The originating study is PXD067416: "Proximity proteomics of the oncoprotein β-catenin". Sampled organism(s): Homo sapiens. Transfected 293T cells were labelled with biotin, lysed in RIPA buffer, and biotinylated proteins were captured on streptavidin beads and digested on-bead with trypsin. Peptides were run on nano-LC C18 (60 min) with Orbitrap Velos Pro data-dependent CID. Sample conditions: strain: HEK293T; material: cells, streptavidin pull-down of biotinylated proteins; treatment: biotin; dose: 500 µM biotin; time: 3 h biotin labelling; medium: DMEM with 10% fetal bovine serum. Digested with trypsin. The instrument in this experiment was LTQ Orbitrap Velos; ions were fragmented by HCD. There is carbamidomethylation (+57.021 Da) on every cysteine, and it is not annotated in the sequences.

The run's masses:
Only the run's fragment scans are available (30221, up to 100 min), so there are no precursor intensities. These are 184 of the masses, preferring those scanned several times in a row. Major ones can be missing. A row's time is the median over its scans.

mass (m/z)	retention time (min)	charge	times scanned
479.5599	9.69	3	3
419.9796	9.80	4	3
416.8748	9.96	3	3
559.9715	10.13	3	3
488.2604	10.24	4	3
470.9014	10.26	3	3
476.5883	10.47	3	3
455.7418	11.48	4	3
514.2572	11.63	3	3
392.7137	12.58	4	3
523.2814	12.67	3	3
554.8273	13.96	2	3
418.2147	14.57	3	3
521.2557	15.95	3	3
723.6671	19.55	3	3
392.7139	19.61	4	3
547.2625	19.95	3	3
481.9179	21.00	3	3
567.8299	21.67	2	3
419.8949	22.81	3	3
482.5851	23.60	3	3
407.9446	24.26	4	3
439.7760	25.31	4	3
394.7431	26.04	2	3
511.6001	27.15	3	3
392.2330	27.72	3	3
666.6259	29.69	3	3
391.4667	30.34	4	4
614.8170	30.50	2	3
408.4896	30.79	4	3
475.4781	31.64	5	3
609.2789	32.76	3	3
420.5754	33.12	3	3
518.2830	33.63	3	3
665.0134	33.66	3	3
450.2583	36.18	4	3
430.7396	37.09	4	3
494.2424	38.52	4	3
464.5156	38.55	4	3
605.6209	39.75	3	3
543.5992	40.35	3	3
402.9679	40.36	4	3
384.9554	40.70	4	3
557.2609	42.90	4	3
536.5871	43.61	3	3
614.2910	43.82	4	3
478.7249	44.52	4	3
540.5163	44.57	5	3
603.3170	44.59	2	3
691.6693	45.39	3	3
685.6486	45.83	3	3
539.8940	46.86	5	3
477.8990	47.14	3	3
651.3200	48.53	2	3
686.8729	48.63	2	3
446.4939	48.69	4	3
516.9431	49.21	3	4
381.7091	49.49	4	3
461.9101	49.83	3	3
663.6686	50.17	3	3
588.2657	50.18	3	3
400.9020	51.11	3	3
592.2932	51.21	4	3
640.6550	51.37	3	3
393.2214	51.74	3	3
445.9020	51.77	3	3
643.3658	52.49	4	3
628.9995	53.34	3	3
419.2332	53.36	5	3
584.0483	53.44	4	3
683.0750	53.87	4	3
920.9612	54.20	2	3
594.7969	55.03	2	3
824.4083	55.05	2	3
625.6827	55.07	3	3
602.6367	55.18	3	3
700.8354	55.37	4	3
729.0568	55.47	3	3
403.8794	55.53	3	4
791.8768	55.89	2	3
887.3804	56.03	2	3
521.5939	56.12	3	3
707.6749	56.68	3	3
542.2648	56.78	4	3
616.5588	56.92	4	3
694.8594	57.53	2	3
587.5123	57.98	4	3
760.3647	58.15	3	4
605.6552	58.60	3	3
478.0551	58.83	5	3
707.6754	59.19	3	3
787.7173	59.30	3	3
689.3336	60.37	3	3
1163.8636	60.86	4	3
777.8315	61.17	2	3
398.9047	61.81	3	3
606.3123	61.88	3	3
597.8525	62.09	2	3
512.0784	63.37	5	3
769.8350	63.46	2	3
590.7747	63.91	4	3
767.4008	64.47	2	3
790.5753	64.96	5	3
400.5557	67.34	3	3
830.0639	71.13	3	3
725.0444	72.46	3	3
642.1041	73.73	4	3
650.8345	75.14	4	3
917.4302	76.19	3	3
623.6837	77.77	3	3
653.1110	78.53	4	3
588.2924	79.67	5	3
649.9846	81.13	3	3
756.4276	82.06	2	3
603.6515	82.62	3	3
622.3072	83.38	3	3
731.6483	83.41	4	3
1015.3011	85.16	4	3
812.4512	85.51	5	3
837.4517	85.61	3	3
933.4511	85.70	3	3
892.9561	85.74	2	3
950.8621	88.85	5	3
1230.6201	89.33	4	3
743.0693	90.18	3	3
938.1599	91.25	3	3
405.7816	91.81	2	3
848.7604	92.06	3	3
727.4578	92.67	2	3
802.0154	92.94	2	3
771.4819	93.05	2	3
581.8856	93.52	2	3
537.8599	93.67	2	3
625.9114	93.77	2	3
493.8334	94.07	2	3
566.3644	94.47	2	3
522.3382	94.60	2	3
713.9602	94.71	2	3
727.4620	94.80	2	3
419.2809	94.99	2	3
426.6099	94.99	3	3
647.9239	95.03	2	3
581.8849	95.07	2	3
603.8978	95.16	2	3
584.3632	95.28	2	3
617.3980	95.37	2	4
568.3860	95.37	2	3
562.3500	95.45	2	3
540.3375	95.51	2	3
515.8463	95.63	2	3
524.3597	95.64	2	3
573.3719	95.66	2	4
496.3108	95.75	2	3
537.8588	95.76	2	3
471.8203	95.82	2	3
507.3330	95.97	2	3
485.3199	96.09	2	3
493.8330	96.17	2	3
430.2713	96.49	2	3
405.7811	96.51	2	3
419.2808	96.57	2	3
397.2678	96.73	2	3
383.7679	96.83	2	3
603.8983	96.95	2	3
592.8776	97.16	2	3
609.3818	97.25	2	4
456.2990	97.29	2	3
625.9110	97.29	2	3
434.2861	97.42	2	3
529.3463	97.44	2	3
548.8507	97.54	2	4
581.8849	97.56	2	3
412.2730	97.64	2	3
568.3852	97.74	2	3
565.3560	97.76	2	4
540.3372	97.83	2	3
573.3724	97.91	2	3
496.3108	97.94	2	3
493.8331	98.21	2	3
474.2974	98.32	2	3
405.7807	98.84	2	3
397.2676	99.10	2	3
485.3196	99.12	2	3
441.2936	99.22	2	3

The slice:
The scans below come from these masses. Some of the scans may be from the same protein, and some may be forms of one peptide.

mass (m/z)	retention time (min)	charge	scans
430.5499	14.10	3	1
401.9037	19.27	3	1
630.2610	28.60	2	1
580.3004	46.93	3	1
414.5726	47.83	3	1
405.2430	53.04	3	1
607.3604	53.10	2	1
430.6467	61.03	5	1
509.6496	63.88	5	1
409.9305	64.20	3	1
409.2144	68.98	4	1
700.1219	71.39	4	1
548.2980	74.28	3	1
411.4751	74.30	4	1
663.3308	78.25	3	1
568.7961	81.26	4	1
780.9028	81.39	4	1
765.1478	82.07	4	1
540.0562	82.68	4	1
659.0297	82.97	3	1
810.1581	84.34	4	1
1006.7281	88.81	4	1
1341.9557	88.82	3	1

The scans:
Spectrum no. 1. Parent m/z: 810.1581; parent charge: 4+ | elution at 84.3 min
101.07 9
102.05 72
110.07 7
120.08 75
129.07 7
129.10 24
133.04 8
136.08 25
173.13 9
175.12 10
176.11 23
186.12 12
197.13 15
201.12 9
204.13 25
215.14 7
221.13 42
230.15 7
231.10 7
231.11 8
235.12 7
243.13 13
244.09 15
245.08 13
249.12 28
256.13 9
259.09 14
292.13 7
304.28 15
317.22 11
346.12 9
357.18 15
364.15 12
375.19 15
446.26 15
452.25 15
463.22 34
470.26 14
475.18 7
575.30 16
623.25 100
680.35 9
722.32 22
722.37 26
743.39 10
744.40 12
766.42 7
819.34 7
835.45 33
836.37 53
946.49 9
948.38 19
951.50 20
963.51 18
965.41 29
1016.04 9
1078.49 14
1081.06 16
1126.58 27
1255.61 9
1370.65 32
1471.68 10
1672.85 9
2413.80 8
Top candidate: SSVTLPHIIRPVEEITEEELENVCSNSR (prob. 90%)
Explained peaks: 102.05 immonium E | 110.07 immonium H | 133.04 immonium C(cam) | 175.12 y(1) | 256.13 b(3)-H2O | 357.18 b(4)-H2O | 375.19 b(4) | 463.22 y(4) | 470.26 b(5)-H2O | 623.25 y(5) | 722.32 y(6) | 819.34 y(7)-NH3 | 836.37 y(7) | 948.38 y(8)-NH3 | 965.41 y(8) | 1016.04 b(18)^2+ | 1078.49 y(9)

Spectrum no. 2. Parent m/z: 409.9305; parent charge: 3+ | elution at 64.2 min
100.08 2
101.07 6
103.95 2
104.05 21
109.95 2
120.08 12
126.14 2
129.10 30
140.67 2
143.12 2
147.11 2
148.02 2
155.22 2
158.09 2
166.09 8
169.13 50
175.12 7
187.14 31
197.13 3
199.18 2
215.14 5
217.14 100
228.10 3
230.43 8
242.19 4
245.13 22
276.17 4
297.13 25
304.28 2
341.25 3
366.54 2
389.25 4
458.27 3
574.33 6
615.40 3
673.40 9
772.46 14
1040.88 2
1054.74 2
Top candidate: TLLKVVGQLTR (prob. 99%)
Explained peaks: 101.07 immonium Q | 158.09 y(1)-NH3 | 175.12 y(1) | 187.14 a(2) | 197.13 b(2)-H2O | 215.14 b(2) | 276.17 y(2) | 341.25 internal LKV | 389.25 y(3) | 574.33 y(5) | 673.40 y(6) | 772.46 y(7)

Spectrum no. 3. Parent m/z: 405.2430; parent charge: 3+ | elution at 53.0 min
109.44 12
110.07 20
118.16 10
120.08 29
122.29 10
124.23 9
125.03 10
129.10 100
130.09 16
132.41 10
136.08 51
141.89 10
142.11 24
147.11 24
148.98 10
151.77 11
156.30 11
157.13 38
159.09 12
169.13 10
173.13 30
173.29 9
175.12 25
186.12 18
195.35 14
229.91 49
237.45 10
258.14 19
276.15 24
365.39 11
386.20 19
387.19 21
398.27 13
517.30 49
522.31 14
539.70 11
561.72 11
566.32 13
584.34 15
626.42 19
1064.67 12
Top candidate: GKVLDAIIQEK (prob. 99%)
Explained peaks: 129.10 y(1)-H2O | 130.09 y(1)-NH3 | 147.11 y(1) | 186.12 b(2) | 258.14 y(2)-H2O | 276.15 y(2) | 386.20 y(3)-H2O | 387.19 y(3)-NH3 | 398.27 b(4) | 517.30 y(4) | 566.32 b(6)-H2O | 584.34 b(6)

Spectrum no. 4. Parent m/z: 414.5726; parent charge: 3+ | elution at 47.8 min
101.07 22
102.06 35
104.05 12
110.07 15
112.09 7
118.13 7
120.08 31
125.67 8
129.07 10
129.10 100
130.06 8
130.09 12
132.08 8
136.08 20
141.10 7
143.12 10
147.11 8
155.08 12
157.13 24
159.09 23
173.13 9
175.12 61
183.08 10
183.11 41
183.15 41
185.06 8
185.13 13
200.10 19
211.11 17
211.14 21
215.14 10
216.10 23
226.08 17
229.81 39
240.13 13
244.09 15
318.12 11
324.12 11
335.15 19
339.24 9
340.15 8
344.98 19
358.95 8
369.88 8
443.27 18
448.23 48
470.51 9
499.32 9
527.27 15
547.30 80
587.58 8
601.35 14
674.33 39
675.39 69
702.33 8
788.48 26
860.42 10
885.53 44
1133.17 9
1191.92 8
Top candidate: LNEPIKVLCR (prob. 99%)
Explained peaks: 102.06 immonium E | 112.09 immonium R-NH3 | 175.12 y(1) | 211.11 b(2)-NH3 | 318.12 y(2)-NH3 | 335.15 y(2) | 339.24 internal PIK | 340.15 b(3)-NH3 | 443.27 y(7)^2+ | 448.23 y(3) | 547.30 y(4) | 675.39 y(5) | 788.48 y(6) | 885.53 y(7)

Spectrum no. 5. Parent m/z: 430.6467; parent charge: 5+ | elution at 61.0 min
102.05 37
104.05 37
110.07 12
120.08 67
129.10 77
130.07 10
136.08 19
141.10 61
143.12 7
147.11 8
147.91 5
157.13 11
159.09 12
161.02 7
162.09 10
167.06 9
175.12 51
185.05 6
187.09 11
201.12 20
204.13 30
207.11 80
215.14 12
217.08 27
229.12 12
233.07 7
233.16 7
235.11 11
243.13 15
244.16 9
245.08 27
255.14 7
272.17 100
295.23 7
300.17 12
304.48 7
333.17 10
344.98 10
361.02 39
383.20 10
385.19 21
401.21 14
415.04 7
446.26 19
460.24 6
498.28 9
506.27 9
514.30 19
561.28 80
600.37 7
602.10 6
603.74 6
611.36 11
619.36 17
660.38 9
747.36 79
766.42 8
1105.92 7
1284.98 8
Top candidate: RGNGLIKVNGRPLEMIEPR (prob. 90%)
Explained peaks: 102.05 immonium E | 104.05 immonium M | 175.12 y(1) | 255.14 y(2)-NH3 | 272.17 y(2) | 383.20 y(3)-H2O | 385.19 b(4) | 401.21 y(3) | 498.28 b(5) | 514.30 y(4) | 611.36 b(6)

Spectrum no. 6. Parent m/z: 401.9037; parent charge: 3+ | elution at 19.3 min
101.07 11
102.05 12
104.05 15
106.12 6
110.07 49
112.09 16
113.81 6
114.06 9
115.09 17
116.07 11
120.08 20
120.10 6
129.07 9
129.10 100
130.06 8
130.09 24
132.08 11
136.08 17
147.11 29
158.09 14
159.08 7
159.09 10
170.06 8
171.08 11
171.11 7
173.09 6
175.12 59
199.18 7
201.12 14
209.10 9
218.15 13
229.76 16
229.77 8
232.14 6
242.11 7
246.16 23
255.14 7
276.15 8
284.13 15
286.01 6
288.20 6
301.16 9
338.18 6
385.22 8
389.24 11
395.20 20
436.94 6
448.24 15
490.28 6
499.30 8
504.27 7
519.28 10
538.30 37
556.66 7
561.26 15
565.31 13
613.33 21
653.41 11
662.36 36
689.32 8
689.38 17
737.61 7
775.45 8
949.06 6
Top candidate: KSGRIPGIYGR (prob. 99%)
Explained peaks: 112.09 immonium R-NH3 | 136.08 immonium Y | 158.09 y(1)-NH3 | 175.12 y(1) | 232.14 y(2) | 255.14 b(3)-H2O | 301.16 internal SGR | 395.20 y(3) | 538.30 y(10)^2+ | 565.31 y(5) | 662.36 y(6) | 775.45 y(7)

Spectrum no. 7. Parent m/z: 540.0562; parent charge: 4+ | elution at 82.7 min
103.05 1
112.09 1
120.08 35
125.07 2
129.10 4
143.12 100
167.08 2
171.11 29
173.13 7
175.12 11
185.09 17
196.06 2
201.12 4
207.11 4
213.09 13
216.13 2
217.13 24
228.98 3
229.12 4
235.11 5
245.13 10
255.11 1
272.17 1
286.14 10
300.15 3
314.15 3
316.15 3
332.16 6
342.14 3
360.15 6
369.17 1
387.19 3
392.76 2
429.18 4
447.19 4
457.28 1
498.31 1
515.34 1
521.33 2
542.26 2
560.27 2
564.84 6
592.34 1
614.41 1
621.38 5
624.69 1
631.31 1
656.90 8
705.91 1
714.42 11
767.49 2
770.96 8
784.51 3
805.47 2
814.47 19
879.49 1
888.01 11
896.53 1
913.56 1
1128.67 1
Top candidate: GIDPFSLDALSKEGIVALRR (prob. 99%)
Explained peaks: 112.09 immonium R-NH3 | 120.08 immonium F | 143.12 a(2) | 171.11 b(2) | 173.13 internal SL-CO | 175.12 y(1) | 185.09 internal DP-CO | 201.12 internal SL | 207.11 internal FS-CO | 213.09 internal DP | 216.13 internal SK | 217.13 internal PF-CO | 229.12 internal ID | 235.11 internal FS | 245.13 internal PF | 286.14 b(3) | 300.15 internal LDA | 314.15 internal PFS-H2O | 316.15 internal SLD | 332.16 internal PFS | 360.15 internal DPF | 387.19 internal SLDA | 392.76 y(7)^2+ | 447.19 internal DPFS | 457.28 y(8)^2+ | 498.31 y(4)-NH3 | 515.34 y(4) | 521.33 y(9)^2+ | 560.27 internal PFSLD | 564.84 y(10)^2+ | 592.34 y(16)^3+ | 614.41 y(5) | 621.38 y(11)^2+ | 624.69 y(17)^3+ | 631.31 internal PFSLDA | 656.90 y(12)^2+ | 705.91 y(13)-NH3^2+ | 714.42 y(13)^2+ | 767.49 y(7)-NH3 | 770.96 y(14)^2+ | 784.51 y(7) | 805.47 y(15)-H2O^2+ | 814.47 y(15)^2+ | 879.49 y(16)-NH3^2+ | 888.01 y(16)^2+ | 896.53 y(8)-NH3 | 913.56 y(8) | 1128.67 y(10)

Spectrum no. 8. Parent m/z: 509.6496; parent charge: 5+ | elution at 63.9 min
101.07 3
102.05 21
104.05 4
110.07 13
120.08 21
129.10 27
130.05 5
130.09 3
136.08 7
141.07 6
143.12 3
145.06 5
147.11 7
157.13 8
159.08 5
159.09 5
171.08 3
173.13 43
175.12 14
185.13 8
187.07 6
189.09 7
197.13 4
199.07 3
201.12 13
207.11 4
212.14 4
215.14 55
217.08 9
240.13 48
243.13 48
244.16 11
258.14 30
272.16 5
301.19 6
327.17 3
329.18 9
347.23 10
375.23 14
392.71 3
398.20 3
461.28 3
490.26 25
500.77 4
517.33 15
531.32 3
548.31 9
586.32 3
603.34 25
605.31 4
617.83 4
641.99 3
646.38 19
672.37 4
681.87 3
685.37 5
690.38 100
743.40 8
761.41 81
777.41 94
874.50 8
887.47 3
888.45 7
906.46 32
Top candidate: SIADSEESEAYKSLFTTHSSAKR (prob. 90%)
Explained peaks: 102.05 immonium E | 110.07 immonium H | 120.08 immonium F | 136.08 immonium Y | 173.13 a(2) | 175.12 y(1) | 201.12 b(2) | 244.16 a(3) | 272.16 b(3) | 461.28 y(4) | 548.31 y(5) | 617.83 y(11)^2+ | 681.87 y(12)^2+ | 685.37 y(6) | 887.47 y(8)

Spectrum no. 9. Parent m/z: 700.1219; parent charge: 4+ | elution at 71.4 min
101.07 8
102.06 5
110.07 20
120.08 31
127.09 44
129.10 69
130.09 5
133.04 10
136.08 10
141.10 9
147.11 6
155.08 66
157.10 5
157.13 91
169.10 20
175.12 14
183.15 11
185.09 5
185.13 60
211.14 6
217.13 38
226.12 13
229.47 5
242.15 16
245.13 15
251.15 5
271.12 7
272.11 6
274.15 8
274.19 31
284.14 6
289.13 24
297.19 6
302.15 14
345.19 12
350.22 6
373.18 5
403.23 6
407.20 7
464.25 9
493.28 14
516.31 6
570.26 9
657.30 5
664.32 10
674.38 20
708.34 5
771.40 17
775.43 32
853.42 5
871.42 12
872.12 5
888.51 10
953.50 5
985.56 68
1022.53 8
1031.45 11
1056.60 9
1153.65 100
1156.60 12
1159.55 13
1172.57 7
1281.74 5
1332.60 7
Top candidate: LAGPFPATHYSTLCKPAPLTGTLEVR (prob. 99%)
Explained peaks: 102.06 immonium E | 110.07 immonium H | 120.08 immonium F | 127.09 internal GP-CO | 133.04 immonium C(cam) | 136.08 immonium Y | 141.10 internal PA-CO | 155.08 internal GP | 157.13 a(2) | 169.10 internal PA | 175.12 y(1) | 183.15 internal PL-CO | 185.13 b(2) | 211.14 internal PL | 217.13 internal PF-CO | 226.12 internal AGP | 242.15 b(3) | 245.13 internal PF | 274.19 y(2) | 289.13 internal CK | 297.19 internal KPA | 302.15 internal GPF | 373.18 internal AGPF | 403.23 y(3) | 407.20 internal PATH | 493.28 y(9)^2+ | 516.31 y(4) | 570.26 internal PATHY | 657.30 internal PATHYS | 674.38 y(6) | 771.40 y(21)^3+ | 775.43 y(7) | 888.51 y(8) | 953.50 y(17)^2+ | 985.56 y(9) | 1056.60 y(10) | 1153.65 y(11) | 1156.60 y(21)^2+ | 1281.74 y(12)

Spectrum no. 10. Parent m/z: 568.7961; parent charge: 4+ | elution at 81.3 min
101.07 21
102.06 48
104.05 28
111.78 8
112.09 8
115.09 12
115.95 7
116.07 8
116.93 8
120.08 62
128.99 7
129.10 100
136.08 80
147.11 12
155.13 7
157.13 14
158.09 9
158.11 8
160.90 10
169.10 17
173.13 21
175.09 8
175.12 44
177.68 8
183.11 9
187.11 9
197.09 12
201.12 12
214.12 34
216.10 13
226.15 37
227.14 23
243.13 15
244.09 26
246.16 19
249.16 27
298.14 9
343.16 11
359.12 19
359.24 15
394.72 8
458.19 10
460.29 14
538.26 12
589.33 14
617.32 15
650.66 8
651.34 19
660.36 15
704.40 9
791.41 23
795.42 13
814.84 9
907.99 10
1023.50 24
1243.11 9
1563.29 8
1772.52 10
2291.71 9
Top candidate: VNEDPKDALLREFQEEIAR (prob. 90%)
Explained peaks: 101.07 immonium Q | 102.06 immonium E | 112.09 immonium R-NH3 | 120.08 immonium F | 158.09 y(1)-NH3 | 175.12 y(1) | 197.09 b(2)-NH3 | 214.12 b(2) | 246.16 y(2) | 343.16 b(3) | 359.12 internal NED | 359.24 y(3) | 458.19 b(4) | 617.32 y(5) | 795.42 y(13)^2+ | 907.99 y(15)^2+

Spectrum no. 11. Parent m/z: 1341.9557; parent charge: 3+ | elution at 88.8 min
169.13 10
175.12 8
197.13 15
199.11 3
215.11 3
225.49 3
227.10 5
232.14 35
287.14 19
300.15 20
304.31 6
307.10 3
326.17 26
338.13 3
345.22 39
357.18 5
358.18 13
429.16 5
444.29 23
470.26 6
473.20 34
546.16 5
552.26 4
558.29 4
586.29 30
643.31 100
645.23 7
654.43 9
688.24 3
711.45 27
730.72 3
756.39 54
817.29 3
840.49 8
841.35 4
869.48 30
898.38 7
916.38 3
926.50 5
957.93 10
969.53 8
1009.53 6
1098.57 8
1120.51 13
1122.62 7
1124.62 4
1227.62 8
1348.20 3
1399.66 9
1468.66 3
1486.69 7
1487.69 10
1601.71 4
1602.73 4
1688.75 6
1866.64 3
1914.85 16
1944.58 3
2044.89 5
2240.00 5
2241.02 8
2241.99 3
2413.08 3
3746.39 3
Top candidate: [Acetyl]-MLADLGLIGTIGEDDEVPVEPESDSGDEEEEGPIVLGR (prob. 99%)
Explained peaks: 169.13 internal VP-CO | 175.12 y(1) | 197.13 internal VP | 199.11 internal EP-CO | 215.11 y(2)-NH3 | 227.10 internal EP | 232.14 y(2) | 287.14 b(2) | 300.15 internal LAD | 326.17 internal EVP | 345.22 y(3) | 357.18 internal ADLG | 358.18 b(3) | 429.16 internal PESD | 444.29 y(4) | 473.20 b(4) | 552.26 internal PVEPE | 558.29 a(5) | 586.29 b(5) | 643.31 b(6) | 654.43 y(6) | 711.45 y(7) | 756.39 b(7) | 840.49 y(8) | 869.48 b(8) | 926.50 b(9) | 957.93 y(18)^2+ | 969.53 y(9) | 1009.53 b(10)-H2O | 1098.57 y(10) | 1120.51 y(21)^2+ | 1122.62 b(11)-H2O | 1227.62 y(11) | 1399.66 y(13) | 1486.69 y(14) | 1487.69 y(14) M+1 | 1601.71 y(15) | 1688.75 y(16) | 1914.85 y(18) | 2240.00 y(21) | 2241.02 y(21) M+1

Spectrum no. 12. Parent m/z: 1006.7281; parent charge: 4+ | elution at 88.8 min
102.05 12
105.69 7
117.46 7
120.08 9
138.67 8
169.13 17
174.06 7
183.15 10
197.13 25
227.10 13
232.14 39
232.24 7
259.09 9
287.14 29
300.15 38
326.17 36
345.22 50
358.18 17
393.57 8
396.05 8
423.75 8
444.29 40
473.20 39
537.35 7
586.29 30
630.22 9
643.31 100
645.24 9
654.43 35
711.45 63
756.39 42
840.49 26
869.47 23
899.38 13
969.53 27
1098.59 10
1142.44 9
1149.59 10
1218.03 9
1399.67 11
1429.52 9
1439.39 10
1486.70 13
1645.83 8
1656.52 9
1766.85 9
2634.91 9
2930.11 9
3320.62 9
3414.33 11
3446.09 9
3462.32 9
The same neutral mass as scan 11, in a different charge state and at about the same time. The peaks in common include scan 11's y(4), y(6), y(7), y(8), y(9), y(10), y(13) and y(14).
Top candidate: [Acetyl]-MLADLGLIGTIGEDDEVPVEPESDSGDEEEEGPIVLGR (prob. 90%)
Explained peaks: 102.05 immonium E | 169.13 internal VP-CO | 174.06 b(1) | 197.13 internal VP | 227.10 internal EP | 232.14 y(2) | 259.09 internal EE | 287.14 b(2) | 300.15 internal LAD | 326.17 internal EVP | 345.22 y(3) | 358.18 b(3) | 444.29 y(4) | 473.20 b(4) | 586.29 b(5) | 643.31 b(6) | 654.43 y(6) | 711.45 y(7) | 756.39 b(7) | 840.49 y(8) | 869.47 b(8) | 969.53 y(9) | 1098.59 y(10) | 1399.67 y(13) | 1486.70 y(14) | 1766.85 b(17)-H2O

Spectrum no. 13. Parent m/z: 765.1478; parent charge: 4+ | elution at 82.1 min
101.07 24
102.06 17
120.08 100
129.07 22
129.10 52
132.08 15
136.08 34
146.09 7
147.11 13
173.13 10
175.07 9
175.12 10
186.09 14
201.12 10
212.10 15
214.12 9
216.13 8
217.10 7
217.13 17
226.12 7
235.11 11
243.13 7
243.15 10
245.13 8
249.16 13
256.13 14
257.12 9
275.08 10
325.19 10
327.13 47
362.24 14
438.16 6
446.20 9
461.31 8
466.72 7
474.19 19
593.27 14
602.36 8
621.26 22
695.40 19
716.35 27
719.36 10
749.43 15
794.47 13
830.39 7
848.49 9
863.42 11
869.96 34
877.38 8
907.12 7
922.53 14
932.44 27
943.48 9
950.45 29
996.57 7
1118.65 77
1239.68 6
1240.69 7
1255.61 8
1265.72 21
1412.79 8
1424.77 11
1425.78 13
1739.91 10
Top candidate: NKSGSLEFSIAGQPNDFFPVQVSFVSKK (prob. 99%)
Explained peaks: 101.07 immonium Q | 102.06 immonium E | 120.08 immonium F | 129.07 internal AG | 129.10 y(1)-H2O | 147.11 y(1) | 173.13 internal SL-CO | 186.09 internal GQ | 201.12 internal SL | 212.10 internal PN | 216.13 internal KS | 217.10 internal FS-H2O | 217.13 internal FP-CO | 226.12 b(2)-NH3 | 235.11 internal FS | 243.13 internal LE | 243.15 b(2) | 245.13 internal FP | 257.12 internal AGQ | 325.19 internal PVQ | 327.13 internal PND | 362.24 y(3) | 461.31 y(4) | 466.72 b(9)-H2O^2+ | 474.19 internal PNDF | 621.26 internal PNDFF | 695.40 y(6) | 716.35 b(7) | 794.47 y(7) | 863.42 b(8) | 869.96 y(15)^2+ | 922.53 y(8) | 932.44 b(9)-H2O | 950.45 b(9) | 1118.65 y(10) | 1265.72 y(11) | 1412.79 y(12)
Further peaks fit a co-eluting peptide: SSVNCPFSSQDMKYPSPFFVFGEKIR (4+, m/z 764.37): 175.07 b(2) | 175.12 y(1) | 602.36 y(5) | 749.43 y(6) | 848.49 y(7) | 1239.68 y(10)

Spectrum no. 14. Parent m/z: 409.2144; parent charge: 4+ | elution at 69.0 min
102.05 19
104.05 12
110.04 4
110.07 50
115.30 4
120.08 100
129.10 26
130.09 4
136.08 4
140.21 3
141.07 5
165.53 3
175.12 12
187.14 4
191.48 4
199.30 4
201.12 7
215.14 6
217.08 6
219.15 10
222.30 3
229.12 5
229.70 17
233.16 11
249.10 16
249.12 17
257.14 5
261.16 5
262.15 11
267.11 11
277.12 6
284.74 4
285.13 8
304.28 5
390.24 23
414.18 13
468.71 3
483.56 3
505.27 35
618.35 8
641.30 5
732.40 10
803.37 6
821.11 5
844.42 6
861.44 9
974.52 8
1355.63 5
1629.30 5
Top candidate: VFEHFLENLDKSR (prob. 99%)
Explained peaks: 102.05 immonium E | 110.07 immonium H | 120.08 immonium F | 175.12 y(1) | 201.12 internal LD-CO | 219.15 a(2) | 229.12 internal LD | 233.16 internal FL-CO | 249.10 internal EH-H2O | 249.12 internal FE-CO | 257.14 internal HF-CO | 261.16 internal FL | 262.15 y(2) | 267.11 internal EH | 277.12 internal FE | 285.13 internal HF | 390.24 y(3) | 414.18 internal FEH | 505.27 y(4) | 618.35 y(5) | 732.40 y(6) | 844.42 y(7)-NH3 | 861.44 y(7) | 974.52 y(8)

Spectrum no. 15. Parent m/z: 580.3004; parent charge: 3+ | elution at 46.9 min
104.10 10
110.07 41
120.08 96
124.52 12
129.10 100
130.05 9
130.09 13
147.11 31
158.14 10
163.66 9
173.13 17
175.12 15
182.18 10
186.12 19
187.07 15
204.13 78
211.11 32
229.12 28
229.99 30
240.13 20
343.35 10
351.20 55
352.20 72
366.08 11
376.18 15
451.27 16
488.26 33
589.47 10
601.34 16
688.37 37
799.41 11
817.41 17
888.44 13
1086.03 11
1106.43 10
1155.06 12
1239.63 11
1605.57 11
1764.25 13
Top candidate: KEGGKFGFAESIANQR (prob. 90%)
Explained peaks: 120.08 immonium F | 175.12 y(1) | 240.13 b(2)-H2O | 488.26 y(4) | 601.34 y(5) | 688.37 y(6) | 799.41 y(7)-H2O | 817.41 y(7) | 888.44 y(8)

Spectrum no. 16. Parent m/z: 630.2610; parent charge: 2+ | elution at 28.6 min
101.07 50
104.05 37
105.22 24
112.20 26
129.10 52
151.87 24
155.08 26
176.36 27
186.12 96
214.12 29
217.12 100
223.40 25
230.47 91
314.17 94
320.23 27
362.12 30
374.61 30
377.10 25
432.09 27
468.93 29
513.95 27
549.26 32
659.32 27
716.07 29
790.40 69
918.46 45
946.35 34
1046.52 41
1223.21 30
Top candidate: MQQEDQEGPPT (prob. 60%)
Explained peaks: 101.07 immonium Q | 104.05 immonium M | 217.12 y(2) | 314.17 y(3) | 946.35 b(8)

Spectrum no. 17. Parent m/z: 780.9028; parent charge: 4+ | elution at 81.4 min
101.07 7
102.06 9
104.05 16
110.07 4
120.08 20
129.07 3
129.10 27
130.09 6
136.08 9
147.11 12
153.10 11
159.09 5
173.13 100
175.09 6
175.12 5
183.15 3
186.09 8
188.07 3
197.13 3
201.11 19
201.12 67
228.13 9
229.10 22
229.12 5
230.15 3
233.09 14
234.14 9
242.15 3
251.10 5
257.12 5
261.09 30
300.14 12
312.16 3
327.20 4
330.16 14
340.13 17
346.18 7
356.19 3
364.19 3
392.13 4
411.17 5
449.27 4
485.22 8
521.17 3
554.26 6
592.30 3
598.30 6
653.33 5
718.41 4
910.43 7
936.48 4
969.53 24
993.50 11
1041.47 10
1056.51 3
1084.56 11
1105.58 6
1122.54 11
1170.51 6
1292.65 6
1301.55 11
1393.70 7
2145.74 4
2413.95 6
Top candidate: SLEPMAGQLSNSVATKLTAVEGSMKENISK (prob. 90%)
Explained peaks: 101.07 immonium Q | 102.06 immonium E | 104.05 immonium M | 129.07 internal AG | 129.10 y(1)-H2O | 130.09 y(1)-NH3 | 147.11 y(1) | 173.13 a(2) | 186.09 internal GQ | 201.11 internal PM-CO | 201.12 b(2) | 228.13 internal NI | 229.10 internal PM | 229.12 internal VE | 230.15 internal TK | 234.14 y(2) | 242.15 internal QL | 257.12 internal AGQ | 300.14 internal PMA | 312.16 b(3)-H2O | 330.16 b(3) | 485.22 internal PMAGQ | 598.30 internal PMAGQL | 718.41 y(6) | 910.43 b(9)-NH3 | 936.48 y(8) | 993.50 y(9) | 1122.54 y(10) | 1292.65 y(12) | 1393.70 y(13)

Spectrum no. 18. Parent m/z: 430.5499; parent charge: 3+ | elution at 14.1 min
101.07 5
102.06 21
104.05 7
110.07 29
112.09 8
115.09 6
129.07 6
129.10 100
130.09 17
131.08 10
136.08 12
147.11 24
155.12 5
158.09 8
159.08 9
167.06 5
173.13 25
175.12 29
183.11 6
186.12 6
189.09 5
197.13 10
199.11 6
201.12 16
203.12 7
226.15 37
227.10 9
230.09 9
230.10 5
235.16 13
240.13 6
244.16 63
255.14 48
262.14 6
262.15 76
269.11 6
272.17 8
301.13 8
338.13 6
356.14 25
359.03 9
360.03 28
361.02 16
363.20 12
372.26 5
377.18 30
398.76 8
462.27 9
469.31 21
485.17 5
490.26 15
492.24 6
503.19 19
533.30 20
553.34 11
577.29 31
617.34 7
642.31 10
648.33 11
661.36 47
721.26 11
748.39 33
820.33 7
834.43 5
Top candidate: TGKPEEASLDSR (prob. 99%)
Explained peaks: 102.06 immonium E | 112.09 immonium R-NH3 | 131.08 a(2) | 158.09 y(1)-NH3 | 159.08 b(2) | 175.12 y(1) | 262.15 y(2) | 377.18 y(3) | 490.26 y(4) | 577.29 y(5) | 642.31 b(6) | 648.33 y(6)

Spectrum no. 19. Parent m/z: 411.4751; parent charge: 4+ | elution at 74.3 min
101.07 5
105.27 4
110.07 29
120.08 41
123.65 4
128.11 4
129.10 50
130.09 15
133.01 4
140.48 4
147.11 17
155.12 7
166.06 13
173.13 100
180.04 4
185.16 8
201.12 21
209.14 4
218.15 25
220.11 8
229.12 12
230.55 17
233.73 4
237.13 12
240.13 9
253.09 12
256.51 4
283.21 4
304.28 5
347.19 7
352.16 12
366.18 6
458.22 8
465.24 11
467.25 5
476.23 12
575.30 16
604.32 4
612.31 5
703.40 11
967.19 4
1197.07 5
Top candidate: SLVHDLFQKVEEAK (prob. 99%)
Explained peaks: 101.07 immonium Q | 110.07 immonium H | 120.08 immonium F | 129.10 y(1)-H2O | 130.09 y(1)-NH3 | 147.11 y(1) | 173.13 a(2) | 201.12 b(2) | 209.14 internal VH-CO | 218.15 y(2) | 229.12 internal DL | 237.13 internal VH | 253.09 internal HD | 347.19 y(3) | 352.16 internal VHD | 366.18 internal HDL | 458.22 y(4)-H2O | 465.24 internal LVHD | 476.23 y(4) | 575.30 y(5) | 703.40 y(6)

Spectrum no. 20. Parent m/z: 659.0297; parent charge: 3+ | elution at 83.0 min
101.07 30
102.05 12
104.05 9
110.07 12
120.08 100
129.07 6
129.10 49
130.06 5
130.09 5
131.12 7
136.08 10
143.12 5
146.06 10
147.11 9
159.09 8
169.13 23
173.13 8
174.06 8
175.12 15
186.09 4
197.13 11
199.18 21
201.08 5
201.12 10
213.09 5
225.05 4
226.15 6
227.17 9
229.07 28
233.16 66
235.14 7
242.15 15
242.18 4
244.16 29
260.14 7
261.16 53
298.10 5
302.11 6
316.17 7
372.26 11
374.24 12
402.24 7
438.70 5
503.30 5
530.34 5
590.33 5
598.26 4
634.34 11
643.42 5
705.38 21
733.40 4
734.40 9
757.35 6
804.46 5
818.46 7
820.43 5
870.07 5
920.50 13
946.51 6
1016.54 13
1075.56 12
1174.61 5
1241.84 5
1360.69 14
Top candidate: FLILQGEVEQIAMMKPK (prob. 99%)
Explained peaks: 101.07 immonium Q | 102.05 immonium E | 104.05 immonium M | 120.08 immonium F | 129.10 y(1)-H2O | 130.09 y(1)-NH3 | 147.11 y(1) | 186.09 internal QG | 199.18 internal LI-CO | 226.15 y(2)-H2O | 227.17 internal LI | 233.16 a(2) | 242.15 internal LQ | 244.16 y(2) | 260.14 internal MK | 261.16 b(2) | 316.17 internal IAM | 372.26 y(3) | 374.24 b(3) | 503.30 y(4) | 634.34 y(5) | 705.38 y(6) | 818.46 y(7) | 946.51 y(8) | 1075.56 y(9) | 1360.69 y(12)

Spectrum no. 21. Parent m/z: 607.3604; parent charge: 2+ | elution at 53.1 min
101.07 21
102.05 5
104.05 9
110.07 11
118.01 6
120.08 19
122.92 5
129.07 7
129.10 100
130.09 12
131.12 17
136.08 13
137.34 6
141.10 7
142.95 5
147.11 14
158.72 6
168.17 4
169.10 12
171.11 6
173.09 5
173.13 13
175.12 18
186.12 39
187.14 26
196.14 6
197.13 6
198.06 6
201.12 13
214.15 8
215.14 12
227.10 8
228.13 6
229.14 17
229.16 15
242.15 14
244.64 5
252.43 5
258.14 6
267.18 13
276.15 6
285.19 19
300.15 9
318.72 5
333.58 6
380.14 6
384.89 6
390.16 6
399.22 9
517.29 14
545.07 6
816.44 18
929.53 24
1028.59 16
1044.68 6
The same neutral mass as scan 3, in a different charge state and at about the same time. The peaks in common include that scan's b(2), y(1), y(2) and y(4).
Top candidate: GKVLDAIIQEK (prob. 99%)
Explained peaks: 101.07 immonium Q | 102.05 immonium E | 129.10 y(1)-H2O | 130.09 y(1)-NH3 | 147.11 y(1) | 169.10 b(2)-NH3 | 186.12 b(2) | 258.14 y(2)-H2O | 267.18 b(3)-H2O | 276.15 y(2) | 285.19 b(3) | 300.15 internal LDA | 399.22 internal VLDA | 517.29 y(4) | 816.44 y(7) | 929.53 y(8) | 1028.59 y(9)

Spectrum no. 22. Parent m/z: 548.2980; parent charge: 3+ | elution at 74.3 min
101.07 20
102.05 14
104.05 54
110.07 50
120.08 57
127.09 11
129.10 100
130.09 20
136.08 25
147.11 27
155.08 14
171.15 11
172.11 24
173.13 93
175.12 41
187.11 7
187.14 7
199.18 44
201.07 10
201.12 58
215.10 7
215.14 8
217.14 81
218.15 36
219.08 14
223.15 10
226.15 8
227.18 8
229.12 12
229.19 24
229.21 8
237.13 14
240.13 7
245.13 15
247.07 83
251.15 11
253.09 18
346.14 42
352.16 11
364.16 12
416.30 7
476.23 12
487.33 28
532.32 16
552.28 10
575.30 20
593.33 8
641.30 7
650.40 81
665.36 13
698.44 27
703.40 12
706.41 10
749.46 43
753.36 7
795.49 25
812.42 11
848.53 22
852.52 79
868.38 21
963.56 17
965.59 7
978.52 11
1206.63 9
The same neutral mass as scan 19, in a different charge state and at about the same time. Recurring here: scan 19's b(2), y(1), y(2), y(4), y(5) and y(6).
Top candidate: SLVHDLFQKVEEAK (prob. 99%)
Explained peaks: 101.07 immonium Q | 102.05 immonium E | 110.07 immonium H | 120.08 immonium F | 129.10 y(1)-H2O | 130.09 y(1)-NH3 | 147.11 y(1) | 173.13 a(2) | 201.12 b(2) | 218.15 y(2) | 352.16 internal VHD | 476.23 y(4) | 552.28 b(5) | 575.30 y(5) | 665.36 b(6) | 703.40 y(6) | 812.42 b(7) | 978.52 y(8) | 1206.63 y(10)

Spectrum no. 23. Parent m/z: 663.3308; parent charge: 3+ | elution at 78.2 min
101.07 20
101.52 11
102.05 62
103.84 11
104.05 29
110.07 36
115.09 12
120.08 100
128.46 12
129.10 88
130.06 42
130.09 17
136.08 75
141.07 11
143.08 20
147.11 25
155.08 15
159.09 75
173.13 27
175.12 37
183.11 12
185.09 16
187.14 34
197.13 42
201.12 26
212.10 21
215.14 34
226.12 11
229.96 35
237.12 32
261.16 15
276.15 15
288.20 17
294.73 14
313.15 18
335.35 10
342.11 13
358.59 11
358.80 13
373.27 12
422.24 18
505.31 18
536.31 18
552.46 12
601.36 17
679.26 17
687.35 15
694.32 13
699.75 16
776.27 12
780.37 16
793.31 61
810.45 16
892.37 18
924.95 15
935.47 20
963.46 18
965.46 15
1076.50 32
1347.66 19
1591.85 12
Top candidate: YVRPGGGFEPNFMLFEK (prob. 80%)
Explained peaks: 102.05 immonium E | 104.05 immonium M | 120.08 immonium F | 129.10 y(1)-H2O | 130.09 y(1)-NH3 | 136.08 immonium Y | 147.11 y(1) | 212.10 internal PGG | 276.15 y(2) | 536.31 y(4) | 687.35 b(7) | 935.47 a(9) | 963.46 b(9)

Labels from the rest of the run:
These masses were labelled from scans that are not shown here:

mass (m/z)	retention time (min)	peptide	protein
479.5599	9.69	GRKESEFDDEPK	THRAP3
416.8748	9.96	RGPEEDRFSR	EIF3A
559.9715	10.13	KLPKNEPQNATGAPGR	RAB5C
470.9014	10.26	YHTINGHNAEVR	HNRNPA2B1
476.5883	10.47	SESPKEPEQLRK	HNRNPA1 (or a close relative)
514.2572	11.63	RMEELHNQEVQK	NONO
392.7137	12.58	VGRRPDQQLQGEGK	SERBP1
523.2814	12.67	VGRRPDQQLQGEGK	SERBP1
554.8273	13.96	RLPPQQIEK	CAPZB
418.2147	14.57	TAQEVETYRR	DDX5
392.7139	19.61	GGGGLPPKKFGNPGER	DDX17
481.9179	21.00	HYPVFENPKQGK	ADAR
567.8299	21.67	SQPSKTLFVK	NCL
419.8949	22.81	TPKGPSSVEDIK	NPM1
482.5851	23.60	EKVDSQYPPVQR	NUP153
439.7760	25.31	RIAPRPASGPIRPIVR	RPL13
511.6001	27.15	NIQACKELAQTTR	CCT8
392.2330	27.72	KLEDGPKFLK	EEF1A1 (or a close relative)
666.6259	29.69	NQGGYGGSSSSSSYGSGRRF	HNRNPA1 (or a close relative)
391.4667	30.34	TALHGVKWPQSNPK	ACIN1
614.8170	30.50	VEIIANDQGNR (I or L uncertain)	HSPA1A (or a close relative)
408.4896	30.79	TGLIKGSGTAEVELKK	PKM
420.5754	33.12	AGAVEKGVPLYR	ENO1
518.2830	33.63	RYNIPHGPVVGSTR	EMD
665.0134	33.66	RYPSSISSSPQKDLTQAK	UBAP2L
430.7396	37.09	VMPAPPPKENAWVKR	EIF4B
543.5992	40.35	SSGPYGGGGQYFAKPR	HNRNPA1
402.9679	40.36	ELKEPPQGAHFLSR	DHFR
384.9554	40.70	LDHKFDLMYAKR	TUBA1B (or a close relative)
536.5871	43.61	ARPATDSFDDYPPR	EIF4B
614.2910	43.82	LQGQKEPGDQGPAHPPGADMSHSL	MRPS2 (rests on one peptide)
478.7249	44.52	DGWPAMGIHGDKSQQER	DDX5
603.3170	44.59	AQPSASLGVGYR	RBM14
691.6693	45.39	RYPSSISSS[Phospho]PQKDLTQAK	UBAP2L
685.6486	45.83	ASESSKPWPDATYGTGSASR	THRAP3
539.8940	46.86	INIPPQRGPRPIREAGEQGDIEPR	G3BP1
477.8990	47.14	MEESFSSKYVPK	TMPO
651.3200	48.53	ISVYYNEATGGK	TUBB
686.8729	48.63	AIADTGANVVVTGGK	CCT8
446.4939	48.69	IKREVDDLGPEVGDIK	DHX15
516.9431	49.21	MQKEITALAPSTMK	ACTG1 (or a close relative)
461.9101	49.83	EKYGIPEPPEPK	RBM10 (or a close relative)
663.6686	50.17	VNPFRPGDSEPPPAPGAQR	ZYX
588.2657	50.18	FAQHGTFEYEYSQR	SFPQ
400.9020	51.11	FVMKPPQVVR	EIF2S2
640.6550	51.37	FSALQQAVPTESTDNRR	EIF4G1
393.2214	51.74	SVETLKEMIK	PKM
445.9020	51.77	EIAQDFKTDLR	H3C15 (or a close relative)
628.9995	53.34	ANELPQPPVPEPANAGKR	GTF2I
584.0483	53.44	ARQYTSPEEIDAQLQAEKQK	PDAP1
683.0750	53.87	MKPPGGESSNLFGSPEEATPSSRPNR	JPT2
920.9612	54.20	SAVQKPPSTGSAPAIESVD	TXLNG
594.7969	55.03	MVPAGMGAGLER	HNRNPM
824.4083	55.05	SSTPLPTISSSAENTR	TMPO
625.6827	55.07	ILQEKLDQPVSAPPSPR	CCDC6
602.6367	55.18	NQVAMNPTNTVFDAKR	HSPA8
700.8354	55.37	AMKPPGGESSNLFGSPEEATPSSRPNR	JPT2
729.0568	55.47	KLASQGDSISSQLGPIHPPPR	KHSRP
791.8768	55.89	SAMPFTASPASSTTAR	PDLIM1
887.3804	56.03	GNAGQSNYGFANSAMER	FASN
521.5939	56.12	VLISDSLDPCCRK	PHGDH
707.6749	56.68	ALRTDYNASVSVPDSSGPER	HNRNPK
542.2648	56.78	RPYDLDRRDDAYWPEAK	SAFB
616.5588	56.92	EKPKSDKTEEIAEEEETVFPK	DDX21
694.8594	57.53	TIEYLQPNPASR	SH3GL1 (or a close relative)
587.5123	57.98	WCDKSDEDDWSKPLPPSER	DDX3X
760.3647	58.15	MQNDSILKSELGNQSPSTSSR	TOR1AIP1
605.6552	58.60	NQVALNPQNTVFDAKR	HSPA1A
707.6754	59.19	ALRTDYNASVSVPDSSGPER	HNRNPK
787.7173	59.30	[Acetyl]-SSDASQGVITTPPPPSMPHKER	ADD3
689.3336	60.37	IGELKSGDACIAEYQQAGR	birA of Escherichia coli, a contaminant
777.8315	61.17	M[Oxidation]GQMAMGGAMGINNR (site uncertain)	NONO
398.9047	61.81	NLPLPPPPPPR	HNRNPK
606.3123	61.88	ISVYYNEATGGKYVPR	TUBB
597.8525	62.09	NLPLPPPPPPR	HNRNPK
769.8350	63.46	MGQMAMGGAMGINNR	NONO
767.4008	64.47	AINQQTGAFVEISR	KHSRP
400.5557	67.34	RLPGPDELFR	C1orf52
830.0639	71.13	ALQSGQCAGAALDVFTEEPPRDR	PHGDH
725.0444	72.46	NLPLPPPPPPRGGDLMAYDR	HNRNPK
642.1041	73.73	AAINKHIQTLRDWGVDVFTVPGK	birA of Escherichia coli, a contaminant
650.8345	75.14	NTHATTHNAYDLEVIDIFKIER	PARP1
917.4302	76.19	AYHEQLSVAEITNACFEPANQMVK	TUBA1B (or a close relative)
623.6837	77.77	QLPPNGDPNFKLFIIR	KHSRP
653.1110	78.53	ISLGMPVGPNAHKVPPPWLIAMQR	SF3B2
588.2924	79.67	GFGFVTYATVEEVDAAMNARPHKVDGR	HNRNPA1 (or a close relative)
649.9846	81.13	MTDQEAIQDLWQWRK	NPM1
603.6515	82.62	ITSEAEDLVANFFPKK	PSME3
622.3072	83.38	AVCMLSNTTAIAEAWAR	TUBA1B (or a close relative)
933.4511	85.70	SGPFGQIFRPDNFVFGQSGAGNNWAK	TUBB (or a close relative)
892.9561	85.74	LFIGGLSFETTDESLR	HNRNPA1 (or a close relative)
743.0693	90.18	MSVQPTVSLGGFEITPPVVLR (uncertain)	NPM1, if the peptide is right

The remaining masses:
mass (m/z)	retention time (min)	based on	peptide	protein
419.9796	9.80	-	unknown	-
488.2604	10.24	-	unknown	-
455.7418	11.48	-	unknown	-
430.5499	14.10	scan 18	TGKPEEASLDSR	RTF2
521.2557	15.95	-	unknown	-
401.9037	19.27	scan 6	KSGRIPGIYGR	SMC4
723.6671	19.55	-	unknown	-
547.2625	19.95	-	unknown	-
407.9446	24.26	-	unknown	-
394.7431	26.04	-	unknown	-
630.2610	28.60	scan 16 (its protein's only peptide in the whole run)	MQQEDQEGPPT (uncertain)	DNAJC17, if the peptide is right (rests on one peptide)
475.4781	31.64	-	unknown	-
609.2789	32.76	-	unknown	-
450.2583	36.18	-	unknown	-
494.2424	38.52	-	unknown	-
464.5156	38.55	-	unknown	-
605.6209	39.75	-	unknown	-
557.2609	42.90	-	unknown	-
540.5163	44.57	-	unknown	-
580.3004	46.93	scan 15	KEGGKFGFAESIANQR	EXOSC9
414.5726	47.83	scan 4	LNEPIKVLCR	SMC4
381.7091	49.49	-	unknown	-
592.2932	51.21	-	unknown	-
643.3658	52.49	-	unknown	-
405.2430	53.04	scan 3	GKVLDAIIQEK	SMC4
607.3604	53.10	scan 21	GKVLDAIIQEK	SMC4
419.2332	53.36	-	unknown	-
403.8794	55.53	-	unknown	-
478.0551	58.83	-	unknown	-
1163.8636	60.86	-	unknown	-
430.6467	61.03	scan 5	RGNGLIKVNGRPLEMIEPR	RPS16
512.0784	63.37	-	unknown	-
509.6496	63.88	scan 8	SIADSEESEAYKSLFTTHSSAKR	RTF2
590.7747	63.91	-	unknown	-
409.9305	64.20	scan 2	TLLKVVGQLTR	PAWR
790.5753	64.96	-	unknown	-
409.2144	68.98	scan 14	VFEHFLENLDKSR	PRIM1
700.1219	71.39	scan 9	LAGPFPATHYSTLCKPAPLTGTLEVR	PKN1
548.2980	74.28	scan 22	SLVHDLFQKVEEAK	SMC4
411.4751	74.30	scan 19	SLVHDLFQKVEEAK	SMC4
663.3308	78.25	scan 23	YVRPGGGFEPNFMLFEK (uncertain)	-
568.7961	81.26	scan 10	VNEDPKDALLREFQEEIAR	KIF3B
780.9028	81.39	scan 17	SLEPMAGQLSNSVATKLTAVEGSMKENISK	EDC4
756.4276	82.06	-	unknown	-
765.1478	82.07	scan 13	NKSGSLEFSIAGQPNDFFPVQVSFVSKK	ARCN1
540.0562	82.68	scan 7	GIDPFSLDALSKEGIVALRR	CCT6A
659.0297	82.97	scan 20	FLILQGEVEQIAMMKPK	SMC4
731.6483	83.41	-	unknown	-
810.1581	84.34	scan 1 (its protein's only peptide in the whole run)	SSVTLPHIIRPVEEITEEELENVCSNSR	CDCA7 (rests on one peptide)
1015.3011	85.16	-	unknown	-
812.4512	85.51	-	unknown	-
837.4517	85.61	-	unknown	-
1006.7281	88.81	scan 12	[Acetyl]-MLADLGLIGTIGEDDEVPVEPESDSGDEEEEGPIVLGR	DDX27
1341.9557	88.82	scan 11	[Acetyl]-MLADLGLIGTIGEDDEVPVEPESDSGDEEEEGPIVLGR	DDX27
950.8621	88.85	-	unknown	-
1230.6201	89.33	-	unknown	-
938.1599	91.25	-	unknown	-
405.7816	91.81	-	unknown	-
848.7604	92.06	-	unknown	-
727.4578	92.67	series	likely an ethoxylated polymer, one of a series with steps of C2H4O	-
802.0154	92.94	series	likely an ethoxylated polymer, one of a series with steps of C2H4O	-
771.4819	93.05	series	likely an ethoxylated polymer, one of a series with steps of C2H4O	-
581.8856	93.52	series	likely an ethoxylated polymer, one of a series with steps of C2H4O	-
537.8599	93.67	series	likely an ethoxylated polymer, one of a series with steps of C2H4O	-
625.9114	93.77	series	likely an ethoxylated polymer, one of a series with steps of C2H4O	-
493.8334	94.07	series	likely an ethoxylated polymer, one of a series with steps of C2H4O	-
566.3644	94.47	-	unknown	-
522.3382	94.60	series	likely an ethoxylated polymer, one of a series with steps of C2H4O	-
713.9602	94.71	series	likely an ethoxylated polymer, one of a series with steps of C2H4O	-
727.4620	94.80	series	likely an ethoxylated polymer, one of a series with steps of C2H4O	-
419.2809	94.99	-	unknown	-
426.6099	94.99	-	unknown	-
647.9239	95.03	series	likely an ethoxylated polymer, one of a series with steps of C2H4O	-
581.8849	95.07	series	likely an ethoxylated polymer, one of a series with steps of C2H4O	-
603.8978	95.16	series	likely an ethoxylated polymer, one of a series with steps of C2H4O	-
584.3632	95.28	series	likely an ethoxylated polymer, one of a series with steps of C2H4O	-
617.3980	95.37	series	likely an ethoxylated polymer, one of a series with steps of C2H4O	-
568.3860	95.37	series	likely an ethoxylated polymer, one of a series with steps of C2H4O	-
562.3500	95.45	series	likely an ethoxylated polymer, one of a series with steps of C2H4O	-
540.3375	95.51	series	likely an ethoxylated polymer, one of a series with steps of C2H4O	-
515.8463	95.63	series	likely an ethoxylated polymer, one of a series with steps of C2H4O	-
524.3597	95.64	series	likely an ethoxylated polymer, one of a series with steps of C2H4O	-
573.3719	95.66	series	likely an ethoxylated polymer, one of a series with steps of C2H4O	-
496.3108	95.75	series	likely an ethoxylated polymer, one of a series with steps of C2H4O	-
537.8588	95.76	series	likely an ethoxylated polymer, one of a series with steps of C2H4O	-
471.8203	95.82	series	likely an ethoxylated polymer, one of a series with steps of C2H4O	-
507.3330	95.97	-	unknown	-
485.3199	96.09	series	likely an ethoxylated polymer, one of a series with steps of C2H4O	-
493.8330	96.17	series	likely an ethoxylated polymer, one of a series with steps of C2H4O	-
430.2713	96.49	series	likely an ethoxylated polymer, one of a series with steps of C2H4O	-
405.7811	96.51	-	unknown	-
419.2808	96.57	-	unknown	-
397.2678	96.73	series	likely an ethoxylated polymer, one of a series with steps of C2H4O	-
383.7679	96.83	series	likely an ethoxylated polymer, one of a series with steps of C2H4O	-
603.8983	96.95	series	likely an ethoxylated polymer, one of a series with steps of C2H4O	-
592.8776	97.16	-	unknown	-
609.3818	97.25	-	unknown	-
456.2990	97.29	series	likely an ethoxylated polymer, one of a series with steps of C2H4O	-
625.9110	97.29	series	likely an ethoxylated polymer, one of a series with steps of C2H4O	-
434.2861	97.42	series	likely an ethoxylated polymer, one of a series with steps of C2H4O	-
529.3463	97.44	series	likely an ethoxylated polymer, one of a series with steps of C2H4O	-
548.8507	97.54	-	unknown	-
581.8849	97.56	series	likely an ethoxylated polymer, one of a series with steps of C2H4O	-
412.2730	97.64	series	likely an ethoxylated polymer, one of a series with steps of C2H4O	-
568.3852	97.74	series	likely an ethoxylated polymer, one of a series with steps of C2H4O	-
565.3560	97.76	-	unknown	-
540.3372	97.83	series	likely an ethoxylated polymer, one of a series with steps of C2H4O	-
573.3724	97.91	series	likely an ethoxylated polymer, one of a series with steps of C2H4O	-
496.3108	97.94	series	likely an ethoxylated polymer, one of a series with steps of C2H4O	-
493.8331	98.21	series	likely an ethoxylated polymer, one of a series with steps of C2H4O	-
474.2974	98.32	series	likely an ethoxylated polymer, one of a series with steps of C2H4O	-
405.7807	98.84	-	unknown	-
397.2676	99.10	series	likely an ethoxylated polymer, one of a series with steps of C2H4O	-
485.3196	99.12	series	likely an ethoxylated polymer, one of a series with steps of C2H4O	-
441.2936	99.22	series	likely an ethoxylated polymer, one of a series with steps of C2H4O	-

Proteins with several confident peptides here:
- Scans 3, 4, 6, 19, 20, 21 and 22: 5 peptides of Structural maintenance of chromosomes protein 4 (SMC4, Q9NTJ3). These scans cover residues 225-241, 263-272, 574-587 and 597-618 of its 1288 residues.
- Scans 8 and 18: 2 peptides of Replication termination factor 2 (RTF2, Q9BY42). These scans cover residues 225-236 and 268-290 of its 306 residues.